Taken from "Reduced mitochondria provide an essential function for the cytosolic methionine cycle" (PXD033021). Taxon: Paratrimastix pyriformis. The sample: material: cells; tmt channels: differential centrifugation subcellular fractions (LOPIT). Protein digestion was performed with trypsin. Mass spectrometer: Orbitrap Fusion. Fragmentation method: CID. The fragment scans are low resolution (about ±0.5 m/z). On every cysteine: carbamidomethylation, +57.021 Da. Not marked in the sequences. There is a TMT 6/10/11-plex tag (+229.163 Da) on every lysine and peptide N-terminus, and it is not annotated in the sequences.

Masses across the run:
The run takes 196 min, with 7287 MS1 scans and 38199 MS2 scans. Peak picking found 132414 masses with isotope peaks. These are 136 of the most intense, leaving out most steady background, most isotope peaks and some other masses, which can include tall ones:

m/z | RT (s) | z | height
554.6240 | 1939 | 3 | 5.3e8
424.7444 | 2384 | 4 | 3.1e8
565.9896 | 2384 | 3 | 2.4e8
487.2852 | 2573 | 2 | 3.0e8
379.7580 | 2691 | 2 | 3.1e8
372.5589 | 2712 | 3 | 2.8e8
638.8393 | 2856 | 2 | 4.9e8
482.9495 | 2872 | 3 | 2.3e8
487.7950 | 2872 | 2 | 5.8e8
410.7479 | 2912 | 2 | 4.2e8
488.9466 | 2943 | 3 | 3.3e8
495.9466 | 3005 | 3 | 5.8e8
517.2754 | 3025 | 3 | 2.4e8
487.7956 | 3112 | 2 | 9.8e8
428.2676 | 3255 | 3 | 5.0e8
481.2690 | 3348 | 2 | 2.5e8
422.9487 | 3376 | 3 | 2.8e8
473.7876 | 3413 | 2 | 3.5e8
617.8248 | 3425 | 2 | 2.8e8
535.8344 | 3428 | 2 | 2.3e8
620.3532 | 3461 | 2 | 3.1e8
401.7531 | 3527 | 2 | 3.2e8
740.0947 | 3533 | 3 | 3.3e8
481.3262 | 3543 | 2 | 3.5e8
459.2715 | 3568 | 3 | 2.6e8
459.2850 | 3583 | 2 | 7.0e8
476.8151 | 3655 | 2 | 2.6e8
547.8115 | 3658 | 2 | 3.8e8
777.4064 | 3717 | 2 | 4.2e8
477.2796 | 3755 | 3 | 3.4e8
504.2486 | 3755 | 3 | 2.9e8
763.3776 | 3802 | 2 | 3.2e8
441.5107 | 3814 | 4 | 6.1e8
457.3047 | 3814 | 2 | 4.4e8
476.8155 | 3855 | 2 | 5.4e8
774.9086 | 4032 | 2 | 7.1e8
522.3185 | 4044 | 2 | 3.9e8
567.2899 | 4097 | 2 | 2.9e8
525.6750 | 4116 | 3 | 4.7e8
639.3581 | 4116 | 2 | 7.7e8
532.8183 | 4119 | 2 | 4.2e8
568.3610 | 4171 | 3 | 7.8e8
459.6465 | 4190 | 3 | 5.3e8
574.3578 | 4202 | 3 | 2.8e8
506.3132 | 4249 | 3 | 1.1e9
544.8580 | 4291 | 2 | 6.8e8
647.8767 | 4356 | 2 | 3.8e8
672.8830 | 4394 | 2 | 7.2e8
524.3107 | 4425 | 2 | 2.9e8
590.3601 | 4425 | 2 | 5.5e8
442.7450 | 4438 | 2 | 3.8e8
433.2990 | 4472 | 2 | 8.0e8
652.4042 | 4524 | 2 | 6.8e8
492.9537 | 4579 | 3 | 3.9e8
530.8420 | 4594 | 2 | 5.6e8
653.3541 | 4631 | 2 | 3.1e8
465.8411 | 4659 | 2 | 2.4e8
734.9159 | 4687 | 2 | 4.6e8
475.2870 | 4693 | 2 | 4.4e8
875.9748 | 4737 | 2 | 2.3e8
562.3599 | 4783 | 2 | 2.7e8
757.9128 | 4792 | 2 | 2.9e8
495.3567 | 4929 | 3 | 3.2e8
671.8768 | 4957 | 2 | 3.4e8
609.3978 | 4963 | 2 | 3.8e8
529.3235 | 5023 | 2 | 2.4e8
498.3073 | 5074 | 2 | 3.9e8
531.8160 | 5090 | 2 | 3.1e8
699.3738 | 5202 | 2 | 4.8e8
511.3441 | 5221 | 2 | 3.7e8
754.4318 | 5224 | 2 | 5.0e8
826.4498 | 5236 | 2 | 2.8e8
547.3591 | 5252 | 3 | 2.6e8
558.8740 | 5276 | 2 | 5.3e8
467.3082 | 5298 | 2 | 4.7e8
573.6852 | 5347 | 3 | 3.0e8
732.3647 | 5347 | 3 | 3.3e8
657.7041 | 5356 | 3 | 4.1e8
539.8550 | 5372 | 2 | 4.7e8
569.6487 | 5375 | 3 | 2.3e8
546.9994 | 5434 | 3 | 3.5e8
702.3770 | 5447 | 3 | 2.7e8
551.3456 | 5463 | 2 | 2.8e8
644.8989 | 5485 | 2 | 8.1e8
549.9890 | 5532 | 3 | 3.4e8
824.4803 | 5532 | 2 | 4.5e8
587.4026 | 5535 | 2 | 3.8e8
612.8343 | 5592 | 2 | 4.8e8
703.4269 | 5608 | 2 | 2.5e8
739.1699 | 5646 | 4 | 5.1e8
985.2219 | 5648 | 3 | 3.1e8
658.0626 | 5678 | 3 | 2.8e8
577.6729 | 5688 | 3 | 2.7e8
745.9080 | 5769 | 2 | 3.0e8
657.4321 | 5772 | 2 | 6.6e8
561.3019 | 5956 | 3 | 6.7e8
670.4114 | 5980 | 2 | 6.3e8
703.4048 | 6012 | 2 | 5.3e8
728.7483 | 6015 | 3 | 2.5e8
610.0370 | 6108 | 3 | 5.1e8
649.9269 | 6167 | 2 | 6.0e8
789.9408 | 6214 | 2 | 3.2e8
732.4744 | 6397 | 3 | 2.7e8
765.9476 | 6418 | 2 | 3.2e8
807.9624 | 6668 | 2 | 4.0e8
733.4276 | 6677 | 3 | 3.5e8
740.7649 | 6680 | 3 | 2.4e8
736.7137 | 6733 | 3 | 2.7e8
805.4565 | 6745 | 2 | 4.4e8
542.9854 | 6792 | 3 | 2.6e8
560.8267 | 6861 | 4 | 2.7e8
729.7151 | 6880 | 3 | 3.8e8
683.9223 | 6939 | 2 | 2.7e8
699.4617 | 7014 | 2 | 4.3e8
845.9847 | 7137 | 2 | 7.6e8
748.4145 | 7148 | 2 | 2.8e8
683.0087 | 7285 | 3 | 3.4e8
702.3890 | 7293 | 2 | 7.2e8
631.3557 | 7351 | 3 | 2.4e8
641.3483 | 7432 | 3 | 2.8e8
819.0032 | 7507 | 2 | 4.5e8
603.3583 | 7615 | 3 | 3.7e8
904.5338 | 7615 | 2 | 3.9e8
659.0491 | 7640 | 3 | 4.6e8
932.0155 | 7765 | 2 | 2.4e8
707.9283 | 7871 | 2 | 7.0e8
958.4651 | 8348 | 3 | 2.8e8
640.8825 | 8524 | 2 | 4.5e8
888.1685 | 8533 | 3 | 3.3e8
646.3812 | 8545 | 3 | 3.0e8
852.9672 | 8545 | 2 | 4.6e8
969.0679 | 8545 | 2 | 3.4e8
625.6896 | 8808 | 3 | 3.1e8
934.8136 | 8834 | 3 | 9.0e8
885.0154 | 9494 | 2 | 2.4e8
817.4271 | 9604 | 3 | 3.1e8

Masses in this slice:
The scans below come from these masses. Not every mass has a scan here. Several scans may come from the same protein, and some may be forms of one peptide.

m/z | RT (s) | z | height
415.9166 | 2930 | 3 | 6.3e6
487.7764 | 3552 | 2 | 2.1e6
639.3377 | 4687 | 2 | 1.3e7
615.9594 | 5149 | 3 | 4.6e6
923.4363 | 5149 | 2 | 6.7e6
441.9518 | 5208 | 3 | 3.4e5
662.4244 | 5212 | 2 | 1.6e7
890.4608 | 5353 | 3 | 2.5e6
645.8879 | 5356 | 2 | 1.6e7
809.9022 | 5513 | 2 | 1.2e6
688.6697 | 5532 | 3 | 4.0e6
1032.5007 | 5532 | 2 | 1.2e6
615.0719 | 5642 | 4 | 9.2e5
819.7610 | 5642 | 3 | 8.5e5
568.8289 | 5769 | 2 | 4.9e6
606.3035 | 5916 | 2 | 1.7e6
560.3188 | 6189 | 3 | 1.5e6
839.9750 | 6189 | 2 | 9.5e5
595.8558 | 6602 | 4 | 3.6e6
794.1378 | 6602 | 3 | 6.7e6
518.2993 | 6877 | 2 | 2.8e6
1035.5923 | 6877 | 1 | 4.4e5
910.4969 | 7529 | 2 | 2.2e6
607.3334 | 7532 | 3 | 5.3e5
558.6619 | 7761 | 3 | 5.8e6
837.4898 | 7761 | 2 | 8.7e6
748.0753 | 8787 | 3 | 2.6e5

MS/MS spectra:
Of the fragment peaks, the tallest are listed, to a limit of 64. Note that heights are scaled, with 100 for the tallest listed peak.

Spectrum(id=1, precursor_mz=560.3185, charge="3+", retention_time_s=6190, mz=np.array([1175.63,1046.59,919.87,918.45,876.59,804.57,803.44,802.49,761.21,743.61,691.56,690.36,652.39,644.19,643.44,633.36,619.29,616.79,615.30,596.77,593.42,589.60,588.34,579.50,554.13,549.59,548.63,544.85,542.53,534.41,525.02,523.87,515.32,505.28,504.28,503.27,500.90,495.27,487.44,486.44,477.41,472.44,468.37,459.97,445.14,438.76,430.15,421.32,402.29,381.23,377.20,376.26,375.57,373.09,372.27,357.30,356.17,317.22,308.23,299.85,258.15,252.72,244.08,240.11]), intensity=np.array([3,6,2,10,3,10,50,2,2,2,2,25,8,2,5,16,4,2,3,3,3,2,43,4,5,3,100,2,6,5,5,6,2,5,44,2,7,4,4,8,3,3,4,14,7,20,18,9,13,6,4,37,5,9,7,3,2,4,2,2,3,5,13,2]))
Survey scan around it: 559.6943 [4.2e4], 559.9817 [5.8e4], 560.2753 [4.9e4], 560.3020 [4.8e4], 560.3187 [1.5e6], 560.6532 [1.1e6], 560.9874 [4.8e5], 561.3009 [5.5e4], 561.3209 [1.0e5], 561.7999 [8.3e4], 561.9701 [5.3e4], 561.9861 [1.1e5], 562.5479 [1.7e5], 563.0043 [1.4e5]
Leading candidate: IEFAIDQEQK
Assignment confidence: very strong
Lower-ranked matches: none
Annotated peaks: 376.26: y_1; 504.28: y_2; 633.36: y_3; 381.23: y_4^2; 438.76: y_5^2; 495.27: y_6^2; 619.29: b_3; 690.36: b_4; 803.44: b_5; 402.29: b_5^2; 918.45: b_6; 459.97: b_6^2; 1046.59: b_7; 523.87: b_7^2; 1175.63: b_8; 588.34: b_8^2; 652.39: b_9^2; 615.30: y_3-H2O; 430.15: y_5-NH3^2 or y_5-H2O^2; 377.20: y_1+i; 505.28: y_2+i; 691.56: b_4+i; 804.57: b_5+i

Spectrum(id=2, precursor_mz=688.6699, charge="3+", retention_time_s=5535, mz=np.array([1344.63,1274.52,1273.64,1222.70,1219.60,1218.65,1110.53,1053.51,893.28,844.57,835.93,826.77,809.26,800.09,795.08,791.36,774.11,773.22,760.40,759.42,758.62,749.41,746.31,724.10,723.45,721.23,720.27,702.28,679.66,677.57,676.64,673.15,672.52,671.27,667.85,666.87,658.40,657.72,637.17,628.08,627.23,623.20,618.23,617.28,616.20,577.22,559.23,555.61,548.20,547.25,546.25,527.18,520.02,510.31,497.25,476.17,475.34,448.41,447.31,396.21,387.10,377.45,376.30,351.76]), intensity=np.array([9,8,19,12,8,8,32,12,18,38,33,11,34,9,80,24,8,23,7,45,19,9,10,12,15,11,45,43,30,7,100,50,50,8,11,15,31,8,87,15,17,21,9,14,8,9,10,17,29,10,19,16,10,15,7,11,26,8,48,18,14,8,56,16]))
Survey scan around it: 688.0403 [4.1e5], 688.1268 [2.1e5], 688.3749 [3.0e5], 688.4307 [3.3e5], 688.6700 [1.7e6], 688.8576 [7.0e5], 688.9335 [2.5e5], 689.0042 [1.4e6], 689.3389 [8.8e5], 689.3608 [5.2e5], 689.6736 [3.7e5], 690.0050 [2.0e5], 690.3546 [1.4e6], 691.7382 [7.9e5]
Leading candidate: INCEFCGYAN[Deamidated]GTAK
Assignment confidence: strong
Lower-ranked matches: none
Annotated peaks: 376.30: y_1; 447.31: y_2; 548.20: y_3; 720.27: y_5; 791.36: y_6; 396.21: y_6^2; 617.28: b_3; 746.31: b_4; 893.28: b_5; 1053.51: b_6; 1110.53: b_7; 555.61: b_7^2; 1273.64: b_8; 637.17: b_8^2; 1344.63: b_9; 672.52: b_9^2; 809.26: b_12^2; 844.57: b_13^2; 497.25: y_8-H2O^2; 835.93: b_13-H2O^2; 377.45: y_1+i; 448.41: y_2+i; 721.23: y_5+i; 1274.52: b_8+i

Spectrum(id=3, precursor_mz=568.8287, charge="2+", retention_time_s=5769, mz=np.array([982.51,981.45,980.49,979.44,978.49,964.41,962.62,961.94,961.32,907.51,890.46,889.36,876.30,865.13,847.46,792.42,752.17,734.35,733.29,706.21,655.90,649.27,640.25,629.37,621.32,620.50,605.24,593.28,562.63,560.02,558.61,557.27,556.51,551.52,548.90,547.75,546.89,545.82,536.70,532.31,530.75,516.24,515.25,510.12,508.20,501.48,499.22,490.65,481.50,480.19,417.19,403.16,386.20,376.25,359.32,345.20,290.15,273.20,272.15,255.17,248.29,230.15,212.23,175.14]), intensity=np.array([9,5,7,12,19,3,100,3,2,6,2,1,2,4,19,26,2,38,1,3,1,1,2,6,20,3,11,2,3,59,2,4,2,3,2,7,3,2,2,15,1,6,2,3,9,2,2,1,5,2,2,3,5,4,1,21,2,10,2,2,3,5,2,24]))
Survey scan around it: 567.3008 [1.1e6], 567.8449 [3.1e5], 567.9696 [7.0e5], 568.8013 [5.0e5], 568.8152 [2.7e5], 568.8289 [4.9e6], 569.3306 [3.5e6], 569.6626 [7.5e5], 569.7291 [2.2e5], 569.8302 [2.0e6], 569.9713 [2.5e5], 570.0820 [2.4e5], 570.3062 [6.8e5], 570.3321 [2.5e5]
Leading candidate: DYLLLDR
Assignment confidence: very strong
Lower-ranked matches: none
Annotated peaks: 175.14: y_1; 290.15: y_2; 403.16: y_3; 516.24: y_4; 629.37: y_5; 792.42: y_6; 345.20: b_1; 508.20: b_2; 621.32: b_3; 734.35: b_4; 847.46: b_5; 962.62: b_6; 386.20: y_3-NH3; 480.19: a_2; 593.28: a_3; 560.02: p-H2O^2

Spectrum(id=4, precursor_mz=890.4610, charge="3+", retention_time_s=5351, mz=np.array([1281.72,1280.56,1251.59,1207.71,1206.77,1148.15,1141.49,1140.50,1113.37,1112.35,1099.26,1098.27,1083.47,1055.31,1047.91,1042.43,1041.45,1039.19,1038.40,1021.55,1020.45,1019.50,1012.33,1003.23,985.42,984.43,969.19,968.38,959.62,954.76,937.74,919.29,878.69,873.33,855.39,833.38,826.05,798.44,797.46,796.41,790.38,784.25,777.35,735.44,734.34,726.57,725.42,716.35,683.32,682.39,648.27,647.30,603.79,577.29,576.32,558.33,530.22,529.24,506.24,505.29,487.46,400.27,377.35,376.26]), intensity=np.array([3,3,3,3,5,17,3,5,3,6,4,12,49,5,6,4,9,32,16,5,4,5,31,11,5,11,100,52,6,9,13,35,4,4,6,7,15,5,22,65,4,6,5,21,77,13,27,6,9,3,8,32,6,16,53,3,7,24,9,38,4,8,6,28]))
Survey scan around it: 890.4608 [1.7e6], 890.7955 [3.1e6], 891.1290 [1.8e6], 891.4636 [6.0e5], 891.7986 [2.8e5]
Leading candidate: AVEPVAPQNADEEAEGVSAAEK
Assignment confidence: very strong
Lower-ranked matches: none
Annotated peaks: 376.26: y_1; 505.29: y_2; 576.32: y_3; 647.30: y_4; 734.34: y_5; 833.38: y_6; 1019.50: y_8; 937.74: y_16^2; 400.27: b_2; 529.24: b_3; 725.42: b_5; 796.41: b_6; 1021.55: b_8; 1206.77: b_10; 790.38: b_13^2; 826.05: b_14^2; 919.29: b_16^2; 968.38: b_17^2; 1012.33: b_18^2; 1083.47: b_20^2; 558.33: y_3-H2O; 716.35: y_5-H2O; 1003.23: b_18-H2O^2; 1038.40: b_19-H2O^2; 377.35: y_1+i; 506.24: y_2+i; 530.22: b_3+i; 577.29: y_3+i; 648.27: y_4+i; 726.57: b_5+i; 735.44: y_5+i; 797.46: b_6+i; 1020.45: y_8+i; 1207.71: b_10+i

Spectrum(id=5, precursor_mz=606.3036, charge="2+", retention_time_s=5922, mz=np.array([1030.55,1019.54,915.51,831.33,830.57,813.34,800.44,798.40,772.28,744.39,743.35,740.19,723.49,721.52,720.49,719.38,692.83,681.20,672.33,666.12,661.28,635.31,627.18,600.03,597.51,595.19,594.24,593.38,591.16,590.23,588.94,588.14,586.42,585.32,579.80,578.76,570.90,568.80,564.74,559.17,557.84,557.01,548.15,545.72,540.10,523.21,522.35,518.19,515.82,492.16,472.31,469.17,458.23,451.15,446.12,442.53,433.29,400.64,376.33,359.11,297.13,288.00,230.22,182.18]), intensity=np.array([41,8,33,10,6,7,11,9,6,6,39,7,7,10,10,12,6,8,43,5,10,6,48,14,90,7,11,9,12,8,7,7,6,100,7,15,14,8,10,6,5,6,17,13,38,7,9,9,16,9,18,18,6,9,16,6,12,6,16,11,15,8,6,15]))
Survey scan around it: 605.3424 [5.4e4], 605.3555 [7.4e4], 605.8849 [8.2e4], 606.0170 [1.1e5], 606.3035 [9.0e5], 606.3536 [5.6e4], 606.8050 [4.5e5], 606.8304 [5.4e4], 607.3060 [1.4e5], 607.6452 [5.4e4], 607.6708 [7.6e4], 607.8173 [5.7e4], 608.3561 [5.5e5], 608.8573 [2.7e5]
Leading candidate: EIISAGDDY
Assignment confidence: very strong
Lower-ranked matches: none
Annotated peaks: 182.18: y_1; 297.13: y_2; 469.17: y_4; 540.10: y_5; 627.18: y_6; 740.19: y_7; 359.11: b_1; 472.31: b_2; 585.32: b_3; 672.33: b_4; 743.35: b_5; 800.44: b_6; 915.51: b_7; 1030.55: b_8; 451.15: y_4-H2O; 597.51: p-H2O^2; 586.42: b_3+i; 744.39: b_5+i

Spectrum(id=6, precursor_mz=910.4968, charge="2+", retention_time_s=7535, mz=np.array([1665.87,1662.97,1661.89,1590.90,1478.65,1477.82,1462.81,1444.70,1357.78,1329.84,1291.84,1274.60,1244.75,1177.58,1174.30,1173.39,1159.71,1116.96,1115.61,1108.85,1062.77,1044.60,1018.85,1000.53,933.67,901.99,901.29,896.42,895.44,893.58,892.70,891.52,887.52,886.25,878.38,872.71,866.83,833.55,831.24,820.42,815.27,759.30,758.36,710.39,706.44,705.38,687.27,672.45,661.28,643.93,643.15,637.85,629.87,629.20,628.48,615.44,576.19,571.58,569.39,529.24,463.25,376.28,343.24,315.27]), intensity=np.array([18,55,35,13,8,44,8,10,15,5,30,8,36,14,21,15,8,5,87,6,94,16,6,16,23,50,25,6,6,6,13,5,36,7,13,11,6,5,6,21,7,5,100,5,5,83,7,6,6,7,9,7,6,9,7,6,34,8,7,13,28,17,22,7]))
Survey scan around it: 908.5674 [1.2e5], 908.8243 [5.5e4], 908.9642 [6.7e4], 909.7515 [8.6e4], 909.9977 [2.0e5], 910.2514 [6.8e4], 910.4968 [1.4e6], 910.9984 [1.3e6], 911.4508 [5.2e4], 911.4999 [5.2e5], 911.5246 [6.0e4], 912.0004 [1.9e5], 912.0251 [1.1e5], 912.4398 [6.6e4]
Leading candidate: LWNDELDELSK
Assignment confidence: very strong
Lower-ranked matches: none
Annotated peaks: 376.28: y_1; 463.25: y_2; 576.19: y_3; 705.38: y_4; 820.42: y_5; 933.67: y_6; 1062.77: y_7; 1177.58: y_8; 1291.84: y_9; 1477.82: y_10; 343.24: b_1; 529.24: b_2; 643.15: b_3; 758.36: b_4; 887.52: b_5; 1000.53: b_6; 1115.61: b_7; 1244.75: b_8; 1357.78: b_9; 1444.70: b_10; 687.27: y_4-H2O; 1044.60: y_7-H2O; 1159.71: y_8-H2O; 1274.60: y_9-NH3; 315.27: a_1; 615.44: a_3; 901.29: p-H2O^2; 706.44: y_4+i; 759.30: b_4+i; 1478.65: y_10+i

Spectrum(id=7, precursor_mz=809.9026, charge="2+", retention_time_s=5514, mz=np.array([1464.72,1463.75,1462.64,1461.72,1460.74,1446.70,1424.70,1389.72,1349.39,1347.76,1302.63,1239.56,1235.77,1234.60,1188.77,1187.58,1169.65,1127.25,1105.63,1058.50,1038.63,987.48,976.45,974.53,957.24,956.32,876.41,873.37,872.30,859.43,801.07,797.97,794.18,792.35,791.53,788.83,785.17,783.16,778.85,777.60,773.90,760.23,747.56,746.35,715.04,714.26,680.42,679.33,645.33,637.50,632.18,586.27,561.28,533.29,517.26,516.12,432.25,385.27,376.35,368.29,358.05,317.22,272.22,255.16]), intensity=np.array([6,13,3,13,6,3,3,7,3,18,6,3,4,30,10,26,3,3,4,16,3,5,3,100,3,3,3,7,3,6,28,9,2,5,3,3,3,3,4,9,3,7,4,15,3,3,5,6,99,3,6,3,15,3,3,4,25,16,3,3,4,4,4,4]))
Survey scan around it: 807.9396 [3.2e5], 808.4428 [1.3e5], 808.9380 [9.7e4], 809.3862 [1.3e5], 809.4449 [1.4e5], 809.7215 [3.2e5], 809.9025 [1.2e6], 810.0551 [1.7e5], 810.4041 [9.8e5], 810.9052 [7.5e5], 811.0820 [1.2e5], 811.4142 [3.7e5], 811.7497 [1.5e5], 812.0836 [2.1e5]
Leading candidate: SDEANLDMELPR
Assignment confidence: very strong
Lower-ranked matches: none
Annotated peaks: 272.22: y_2; 385.27: y_3; 645.33: y_5; 873.37: y_7; 987.48: y_8; 1058.50: y_9; 1187.58: y_10; 1302.63: y_11; 317.22: b_1; 432.25: b_2; 561.28: b_3; 632.18: b_4; 746.35: b_5; 859.43: b_6; 974.53: b_7; 1105.63: b_8; 1234.60: b_9; 1347.76: b_10; 255.16: y_2-NH3; 368.29: y_3-NH3; 1169.65: y_10-H2O; 533.29: a_3; 801.07: p-H2O^2; 1188.77: y_10+i; 1235.77: b_9+i

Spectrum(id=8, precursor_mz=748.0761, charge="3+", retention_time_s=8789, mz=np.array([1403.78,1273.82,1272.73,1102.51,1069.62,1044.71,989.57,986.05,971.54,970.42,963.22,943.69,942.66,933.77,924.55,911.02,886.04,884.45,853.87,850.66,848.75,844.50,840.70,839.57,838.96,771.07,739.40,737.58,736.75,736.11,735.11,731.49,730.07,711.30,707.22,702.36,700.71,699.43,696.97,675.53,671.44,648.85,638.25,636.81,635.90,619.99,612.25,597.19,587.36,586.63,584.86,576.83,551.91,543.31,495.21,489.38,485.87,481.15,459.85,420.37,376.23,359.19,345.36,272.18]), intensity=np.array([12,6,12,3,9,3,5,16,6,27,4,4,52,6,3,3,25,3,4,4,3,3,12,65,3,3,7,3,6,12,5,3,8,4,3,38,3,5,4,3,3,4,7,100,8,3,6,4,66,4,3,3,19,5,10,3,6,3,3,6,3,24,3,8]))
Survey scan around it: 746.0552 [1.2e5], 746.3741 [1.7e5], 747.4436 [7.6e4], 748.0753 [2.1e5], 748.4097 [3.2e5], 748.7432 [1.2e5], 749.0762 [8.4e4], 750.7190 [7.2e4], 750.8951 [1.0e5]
Leading candidate: AEYPLDALAVMPAQALSPR
Assignment confidence: very strong
Lower-ranked matches: none
Annotated peaks: 272.18: y_2; 359.19: y_3; 543.31: y_5; 671.44: y_6; 839.57: y_8; 420.37: y_8^2; 970.42: y_9; 485.87: y_9^2; 1069.62: y_10; 989.57: b_7; 495.21: b_7^2; 1102.51: b_8; 551.91: b_8^2; 587.36: b_9^2; 1272.73: b_10; 636.81: b_10^2; 1403.78: b_11; 702.36: b_11^2; 850.66: b_14^2; 886.04: b_15^2; 942.66: b_16^2; 986.05: b_17^2; 840.70: y_8+i; 1273.82: b_10+i

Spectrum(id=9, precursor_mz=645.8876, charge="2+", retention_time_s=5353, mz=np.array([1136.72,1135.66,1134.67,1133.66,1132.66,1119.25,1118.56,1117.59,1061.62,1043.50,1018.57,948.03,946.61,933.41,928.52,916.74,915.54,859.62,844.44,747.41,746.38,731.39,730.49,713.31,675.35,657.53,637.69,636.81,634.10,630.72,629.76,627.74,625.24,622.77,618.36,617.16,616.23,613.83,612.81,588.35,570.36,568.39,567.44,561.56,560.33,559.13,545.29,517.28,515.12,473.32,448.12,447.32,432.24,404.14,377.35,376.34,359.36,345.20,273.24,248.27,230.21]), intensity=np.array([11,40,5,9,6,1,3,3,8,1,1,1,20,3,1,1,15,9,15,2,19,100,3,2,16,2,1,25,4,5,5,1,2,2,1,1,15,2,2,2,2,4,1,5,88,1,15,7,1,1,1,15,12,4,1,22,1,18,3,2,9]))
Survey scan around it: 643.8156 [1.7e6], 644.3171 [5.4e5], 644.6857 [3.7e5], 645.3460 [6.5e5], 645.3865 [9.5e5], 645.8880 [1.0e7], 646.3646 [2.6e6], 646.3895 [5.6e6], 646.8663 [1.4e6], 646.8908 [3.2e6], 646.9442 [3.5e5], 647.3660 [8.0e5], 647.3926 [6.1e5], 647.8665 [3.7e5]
Leading candidate: DSLADLAK
Assignment confidence: very strong
Lower-ranked matches: none
Annotated peaks: 376.34: y_1; 447.32: y_2; 560.33: y_3; 675.35: y_4; 746.38: y_5; 859.62: y_6; 946.61: y_7; 345.20: b_1; 432.24: b_2; 545.29: b_3; 616.23: b_4; 731.39: b_5; 844.44: b_6; 915.54: b_7; 404.14: a_2; 517.28: a_3; 636.81: p-H2O^2; 377.35: y_1+i; 448.12: y_2+i; 617.16: b_4+i; 747.41: y_5+i

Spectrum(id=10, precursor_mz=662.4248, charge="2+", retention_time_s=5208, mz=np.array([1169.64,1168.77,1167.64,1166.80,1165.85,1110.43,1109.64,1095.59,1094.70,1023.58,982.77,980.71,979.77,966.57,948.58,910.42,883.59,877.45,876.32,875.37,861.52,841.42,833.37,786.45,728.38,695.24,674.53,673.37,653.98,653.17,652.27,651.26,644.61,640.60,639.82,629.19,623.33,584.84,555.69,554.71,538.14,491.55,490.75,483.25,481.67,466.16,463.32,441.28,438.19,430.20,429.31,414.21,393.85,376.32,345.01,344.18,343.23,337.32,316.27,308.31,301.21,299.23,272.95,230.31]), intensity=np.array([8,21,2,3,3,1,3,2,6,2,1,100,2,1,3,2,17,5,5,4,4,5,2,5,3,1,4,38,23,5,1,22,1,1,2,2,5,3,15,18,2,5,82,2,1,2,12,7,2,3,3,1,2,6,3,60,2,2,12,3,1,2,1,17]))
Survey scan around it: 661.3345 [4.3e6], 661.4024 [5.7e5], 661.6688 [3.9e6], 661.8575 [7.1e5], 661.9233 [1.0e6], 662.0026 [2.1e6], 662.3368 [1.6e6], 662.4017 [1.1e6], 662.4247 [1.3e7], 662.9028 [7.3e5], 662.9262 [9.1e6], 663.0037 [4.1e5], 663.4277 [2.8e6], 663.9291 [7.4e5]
Leading candidate: NPPLPISK
Assignment confidence: very strong
Lower-ranked matches: none
Annotated peaks: 376.32: y_1; 463.32: y_2; 673.37: y_4; 337.32: y_4^2; 786.45: y_5; 393.85: y_5^2; 883.59: y_6; 980.71: y_7; 490.75: y_7^2; 344.18: b_1; 441.28: b_2; 651.26: b_4; 861.52: b_6; 948.58: b_7; 316.27: a_1; 652.27: b_4+i; 674.53: y_4+i

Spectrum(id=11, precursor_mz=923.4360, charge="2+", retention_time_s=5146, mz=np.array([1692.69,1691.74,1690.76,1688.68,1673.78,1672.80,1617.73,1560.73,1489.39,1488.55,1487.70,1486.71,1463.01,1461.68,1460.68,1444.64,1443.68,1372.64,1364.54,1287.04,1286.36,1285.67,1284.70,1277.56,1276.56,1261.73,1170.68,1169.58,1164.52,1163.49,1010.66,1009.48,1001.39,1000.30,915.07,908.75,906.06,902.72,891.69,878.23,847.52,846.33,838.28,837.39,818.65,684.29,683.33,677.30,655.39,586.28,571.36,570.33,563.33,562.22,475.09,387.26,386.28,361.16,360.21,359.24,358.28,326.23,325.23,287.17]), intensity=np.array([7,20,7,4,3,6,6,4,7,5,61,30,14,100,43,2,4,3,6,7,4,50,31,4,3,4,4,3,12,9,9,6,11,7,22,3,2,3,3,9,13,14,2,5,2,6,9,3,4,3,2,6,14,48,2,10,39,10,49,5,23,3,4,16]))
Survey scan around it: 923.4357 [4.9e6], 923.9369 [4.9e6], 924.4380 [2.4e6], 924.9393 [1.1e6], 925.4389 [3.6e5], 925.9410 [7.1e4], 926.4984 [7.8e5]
Leading candidate: GVPSLYYCDSDGQR
Assignment confidence: very strong
Lower-ranked matches: none
Annotated peaks: 360.21: y_3; 562.22: y_5; 677.30: y_6; 837.39: y_7; 1000.30: y_8; 1163.49: y_9; 1276.56: y_10; 1460.68: y_12; 287.17: b_1; 386.28: b_2; 570.33: b_4; 683.33: b_5; 846.33: b_6; 1009.48: b_7; 1169.58: b_8; 1284.70: b_9; 1486.71: b_11; 1443.68: y_12-NH3; 358.28: a_2; 655.39: a_5; 818.65: a_6; 361.16: y_3+i; 387.26: b_2+i; 563.33: y_5+i; 571.36: b_4+i; 838.28: y_7+i; 1444.64: y_12-NH3+i

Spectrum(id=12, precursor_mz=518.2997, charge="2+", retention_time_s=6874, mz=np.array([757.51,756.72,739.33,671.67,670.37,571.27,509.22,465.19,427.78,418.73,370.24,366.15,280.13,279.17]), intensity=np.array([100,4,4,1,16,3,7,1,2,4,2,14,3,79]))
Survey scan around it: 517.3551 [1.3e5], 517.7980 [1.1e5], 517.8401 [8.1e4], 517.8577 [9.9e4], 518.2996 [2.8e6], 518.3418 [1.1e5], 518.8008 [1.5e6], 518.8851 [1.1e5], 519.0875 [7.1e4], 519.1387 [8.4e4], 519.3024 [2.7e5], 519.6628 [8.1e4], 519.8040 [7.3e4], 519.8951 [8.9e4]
Leading candidate: VLEVSPY
Assignment confidence: very strong
Lower-ranked matches: none
Annotated peaks: 279.17: y_2; 366.15: y_3; 465.19: y_4; 571.27: b_3; 670.37: b_4; 757.51: b_5; 739.33: b_5-H2O; 509.22: p-H2O^2

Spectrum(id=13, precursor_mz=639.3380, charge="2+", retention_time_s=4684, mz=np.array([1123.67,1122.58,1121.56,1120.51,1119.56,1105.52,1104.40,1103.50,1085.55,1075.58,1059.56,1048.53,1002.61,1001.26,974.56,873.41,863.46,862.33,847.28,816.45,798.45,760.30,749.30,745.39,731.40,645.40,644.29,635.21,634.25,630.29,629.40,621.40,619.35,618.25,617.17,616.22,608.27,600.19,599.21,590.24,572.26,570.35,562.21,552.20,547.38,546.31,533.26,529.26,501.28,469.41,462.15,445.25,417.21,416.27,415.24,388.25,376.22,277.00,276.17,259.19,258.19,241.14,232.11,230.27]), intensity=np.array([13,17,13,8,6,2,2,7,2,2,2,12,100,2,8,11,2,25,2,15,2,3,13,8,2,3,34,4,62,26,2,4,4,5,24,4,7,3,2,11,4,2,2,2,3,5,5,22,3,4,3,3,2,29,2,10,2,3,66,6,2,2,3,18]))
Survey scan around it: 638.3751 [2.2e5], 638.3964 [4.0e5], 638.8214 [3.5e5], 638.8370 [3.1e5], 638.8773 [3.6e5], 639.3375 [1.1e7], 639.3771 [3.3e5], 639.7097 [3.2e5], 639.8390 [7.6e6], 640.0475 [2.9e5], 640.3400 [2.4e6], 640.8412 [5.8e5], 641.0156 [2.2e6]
Leading candidate: WLDTAGETR
Assignment confidence: very strong
Lower-ranked matches: none
Annotated peaks: 276.17: y_2; 462.15: y_4; 533.26: y_5; 634.25: y_6; 749.30: y_7; 862.33: y_8; 416.27: b_1; 529.26: b_2; 644.29: b_3; 745.39: b_4; 816.45: b_5; 873.41: b_6; 1002.61: b_7; 1103.50: b_8; 259.19: y_2-NH3; 445.25: y_4-NH3; 616.22: y_6-H2O; 617.17: y_6-NH3; 798.45: b_5-H2O; 1085.55: b_8-H2O; 388.25: a_1; 501.28: a_2; 974.56: a_7; 630.29: p-H2O^2; 417.21: b_1+i; 618.25: y_6-NH3+i; 635.21: y_6+i; 645.40: b_3+i; 863.46: y_8+i; 1104.40: b_8+i

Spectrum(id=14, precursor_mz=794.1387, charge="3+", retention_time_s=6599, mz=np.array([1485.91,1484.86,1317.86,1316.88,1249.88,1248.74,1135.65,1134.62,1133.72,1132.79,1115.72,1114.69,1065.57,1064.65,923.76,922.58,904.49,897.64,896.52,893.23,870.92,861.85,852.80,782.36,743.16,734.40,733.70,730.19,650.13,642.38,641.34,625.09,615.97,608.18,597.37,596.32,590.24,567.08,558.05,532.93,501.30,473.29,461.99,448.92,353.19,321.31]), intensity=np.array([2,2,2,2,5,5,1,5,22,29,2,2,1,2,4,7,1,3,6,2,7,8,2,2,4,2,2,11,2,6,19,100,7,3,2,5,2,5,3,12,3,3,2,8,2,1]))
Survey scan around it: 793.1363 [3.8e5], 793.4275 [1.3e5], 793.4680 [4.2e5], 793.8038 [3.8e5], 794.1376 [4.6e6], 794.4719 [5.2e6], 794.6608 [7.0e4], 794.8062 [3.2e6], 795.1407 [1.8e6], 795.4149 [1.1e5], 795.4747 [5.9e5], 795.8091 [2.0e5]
Leading candidate: GPIVPAGTPIPSPAPSAPAPK
Assignment confidence: strong
Lower-ranked matches: none
Annotated peaks: 473.29: y_2; 641.34: y_4; 896.52: y_7; 448.92: y_7^2; 1064.65: y_9; 532.93: y_9^2; 1248.74: y_11; 625.09: y_11^2; 730.19: y_13^2; 596.32: b_4; 922.58: b_8; 1132.79: b_10; 567.08: b_10^2; 1316.88: b_12; 1484.86: b_14; 743.16: b_14^2; 1114.69: b_10-H2O; 558.05: b_10-H2O^2; 597.37: b_4+i; 642.38: y_4+i; 897.64: y_7+i; 923.76: b_8+i; 1065.57: y_9+i; 1115.72: b_10-H2O+i; 1133.72: b_10+i; 1249.88: y_11+i; 1317.86: b_12+i; 1485.91: b_14+i

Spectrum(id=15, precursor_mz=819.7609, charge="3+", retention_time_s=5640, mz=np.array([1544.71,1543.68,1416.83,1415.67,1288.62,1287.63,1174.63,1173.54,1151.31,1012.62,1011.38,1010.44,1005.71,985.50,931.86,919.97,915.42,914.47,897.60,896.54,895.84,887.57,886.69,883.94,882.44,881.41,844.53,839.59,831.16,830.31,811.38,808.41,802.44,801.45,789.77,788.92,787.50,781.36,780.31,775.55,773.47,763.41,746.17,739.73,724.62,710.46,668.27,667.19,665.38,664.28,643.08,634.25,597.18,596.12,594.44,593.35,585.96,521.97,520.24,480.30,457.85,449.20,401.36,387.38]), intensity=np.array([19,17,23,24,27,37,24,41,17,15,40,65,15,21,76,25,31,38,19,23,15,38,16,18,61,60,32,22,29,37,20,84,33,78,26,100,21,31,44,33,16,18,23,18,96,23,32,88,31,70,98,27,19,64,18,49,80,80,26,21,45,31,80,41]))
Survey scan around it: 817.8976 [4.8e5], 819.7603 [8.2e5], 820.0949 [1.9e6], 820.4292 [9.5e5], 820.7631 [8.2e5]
Leading candidate: HLLAHIQQNYETLAFCNR
Assignment confidence: very strong
Lower-ranked matches: none
Annotated peaks: 449.20: y_3; 596.12: y_4; 667.19: y_5; 780.31: y_6; 881.41: y_7; 1010.44: y_8; 1173.54: y_9; 1287.63: y_10; 1415.67: y_11; 1543.68: y_12; 480.30: b_2; 593.35: b_3; 801.45: b_5; 401.36: b_5^2; 914.47: b_6; 457.85: b_6^2; 521.97: b_7^2; 585.96: b_8^2; 643.08: b_9^2; 724.62: b_10^2; 788.92: b_11^2; 839.59: b_12^2; 895.84: b_13^2; 931.86: b_14^2; 773.47: a_5; 763.41: y_12-H2O^2 or y_6-NH3; 594.44: b_3+i; 597.18: y_4+i; 668.27: y_5+i; 802.44: b_5+i; 1011.38: y_8+i; 1174.63: y_9+i; 1288.62: y_10+i; 1416.83: y_11+i; 1544.71: y_12+i

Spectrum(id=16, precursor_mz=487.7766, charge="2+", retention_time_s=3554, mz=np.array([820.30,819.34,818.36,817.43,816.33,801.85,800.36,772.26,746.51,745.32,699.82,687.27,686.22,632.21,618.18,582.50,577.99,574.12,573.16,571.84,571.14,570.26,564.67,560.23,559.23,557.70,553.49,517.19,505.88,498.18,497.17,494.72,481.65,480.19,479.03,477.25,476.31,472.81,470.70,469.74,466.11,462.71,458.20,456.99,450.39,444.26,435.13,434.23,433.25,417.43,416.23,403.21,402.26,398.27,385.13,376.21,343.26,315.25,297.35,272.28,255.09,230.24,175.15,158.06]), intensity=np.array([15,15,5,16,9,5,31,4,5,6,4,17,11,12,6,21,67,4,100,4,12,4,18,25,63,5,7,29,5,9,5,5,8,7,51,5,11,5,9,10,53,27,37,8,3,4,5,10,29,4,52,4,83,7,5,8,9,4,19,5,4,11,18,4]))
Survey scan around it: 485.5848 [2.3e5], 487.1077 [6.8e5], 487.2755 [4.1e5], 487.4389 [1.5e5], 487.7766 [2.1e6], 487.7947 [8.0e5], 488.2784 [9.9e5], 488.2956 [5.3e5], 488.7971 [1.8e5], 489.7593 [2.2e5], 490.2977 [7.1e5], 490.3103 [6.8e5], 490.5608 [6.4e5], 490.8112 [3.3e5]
Leading candidate: unknown

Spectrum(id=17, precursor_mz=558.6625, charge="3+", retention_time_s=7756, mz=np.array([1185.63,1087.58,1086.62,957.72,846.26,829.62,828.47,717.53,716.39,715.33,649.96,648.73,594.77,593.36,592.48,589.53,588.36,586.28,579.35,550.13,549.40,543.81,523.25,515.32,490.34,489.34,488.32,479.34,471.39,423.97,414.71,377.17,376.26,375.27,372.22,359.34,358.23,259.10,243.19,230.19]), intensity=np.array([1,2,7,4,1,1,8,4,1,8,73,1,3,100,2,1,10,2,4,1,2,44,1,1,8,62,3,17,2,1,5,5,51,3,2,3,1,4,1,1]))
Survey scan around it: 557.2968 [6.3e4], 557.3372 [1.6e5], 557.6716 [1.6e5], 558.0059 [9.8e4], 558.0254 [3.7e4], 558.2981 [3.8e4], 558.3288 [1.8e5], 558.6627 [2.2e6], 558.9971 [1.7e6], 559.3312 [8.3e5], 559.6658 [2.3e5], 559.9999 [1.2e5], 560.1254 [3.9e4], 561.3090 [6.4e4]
Leading candidate: DIGAEIEEVIK
Assignment confidence: very strong
Lower-ranked matches: none
Annotated peaks: 376.26: y_1; 489.34: y_2; 588.36: y_3; 717.53: y_4; 515.32: b_3; 586.28: b_4; 715.33: b_5; 828.47: b_6; 479.34: b_7^2; 1086.62: b_8; 543.81: b_8^2; 1185.63: b_9; 593.36: b_9^2; 649.96: b_10^2; 377.17: y_1+i; 490.34: y_2+i; 589.53: y_3+i; 716.39: b_5+i; 829.62: b_6+i; 1087.58: b_8+i

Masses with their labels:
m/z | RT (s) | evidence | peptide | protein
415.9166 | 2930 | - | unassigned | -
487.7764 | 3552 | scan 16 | unassigned | -
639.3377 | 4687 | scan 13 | WLDTAGETR | Methionine aminopeptidase 2 (A0ABQ8UIP8)
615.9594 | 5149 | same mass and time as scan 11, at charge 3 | GVPSLYYCDSDGQR | Proteasome subunit beta (A0ABQ8URA7)
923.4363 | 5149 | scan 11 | GVPSLYYCDSDGQR | Proteasome subunit beta (A0ABQ8URA7)
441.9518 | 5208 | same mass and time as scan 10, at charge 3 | NPPLPISK | Proteasome subunit beta (A0ABQ8URA7)
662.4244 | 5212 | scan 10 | NPPLPISK | Proteasome subunit beta (A0ABQ8URA7)
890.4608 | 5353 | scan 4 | AVEPVAPQNADEEAEGVSAAEK | Methionine aminopeptidase 2 (A0ABQ8UIP8)
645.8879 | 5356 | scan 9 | DSLADLAK | Proteasome subunit beta (A0ABQ8URA7)
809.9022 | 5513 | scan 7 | SDEANLDMELPR | Cilia- and flagella-associated protein 43 (A0ABQ8UL20)
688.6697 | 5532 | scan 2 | INCEFCGYAN[Deamidated]GTAK | Uncharacterized protein (A0ABQ8UD36)
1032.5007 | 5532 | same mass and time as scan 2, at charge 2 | INCEFCGYAN[Deamidated]GTAK | Uncharacterized protein (A0ABQ8UD36)
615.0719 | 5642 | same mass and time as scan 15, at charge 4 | HLLAHIQQNYETLAFCNR | Methionine aminopeptidase 2 (A0ABQ8UIP8)
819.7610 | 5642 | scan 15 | HLLAHIQQNYETLAFCNR | Methionine aminopeptidase 2 (A0ABQ8UIP8)
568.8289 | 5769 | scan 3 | DYLLLDR | Uncharacterized protein (A0ABQ8UD36)
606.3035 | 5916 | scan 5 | EIISAGDDY | Methionine aminopeptidase 2 (A0ABQ8UIP8)
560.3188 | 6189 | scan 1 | IEFAIDQEQK | Cilia- and flagella-associated protein 43 (A0ABQ8UL20)
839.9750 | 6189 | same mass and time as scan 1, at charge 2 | IEFAIDQEQK | Cilia- and flagella-associated protein 43 (A0ABQ8UL20)
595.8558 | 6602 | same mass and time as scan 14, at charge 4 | GPIVPAGTPIPSPAPSAPAPK | Proteasome subunit beta (A0ABQ8URA7)
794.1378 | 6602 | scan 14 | GPIVPAGTPIPSPAPSAPAPK | Proteasome subunit beta (A0ABQ8URA7)
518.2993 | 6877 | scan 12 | VLEVSPY | Proteasome subunit beta (A0ABQ8URA7)
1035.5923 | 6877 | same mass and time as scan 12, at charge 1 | VLEVSPY | Proteasome subunit beta (A0ABQ8URA7)
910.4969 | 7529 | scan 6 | LWNDELDELSK | Uncharacterized protein (A0ABQ8UD36)
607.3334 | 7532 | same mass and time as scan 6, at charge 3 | LWNDELDELSK | Uncharacterized protein (A0ABQ8UD36)
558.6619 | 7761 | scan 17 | DIGAEIEEVIK | Methionine aminopeptidase 2 (A0ABQ8UIP8)
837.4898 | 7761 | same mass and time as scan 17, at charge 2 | DIGAEIEEVIK | Methionine aminopeptidase 2 (A0ABQ8UIP8)
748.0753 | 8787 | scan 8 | AEYPLDALAVMPAQALSPR | Cilia- and flagella-associated protein 43 (A0ABQ8UL20)

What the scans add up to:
- Scans 1, 7 and 8: 3 peptides of Cilia- and flagella-associated protein 43 (PAPYR_3957, A0ABQ8UL20). These scans cover residues 630-648, 881-890 and 1296-1307 of its 1936 residues.
- Scans 2, 3 and 6: 3 peptides of Uncharacterized protein (PAPYR_7464, A0ABQ8UD36). These scans cover residues 71-77 and 89-113 of its 254 residues.
- Scans 4, 5, 13, 15 and 17: 5 peptides of Methionine aminopeptidase 2 (PAPYR_4890, A0ABQ8UIP8). These scans cover residues 12-33, 295-305, 399-425 and 468-476 of its 476 residues.
- Scans 9, 10, 11, 12 and 14: 5 peptides of Proteasome subunit beta (PAPYR_3641, A0ABQ8URA7). These scans cover residues 59-65, 132-145 and 226-262 of its 279 residues.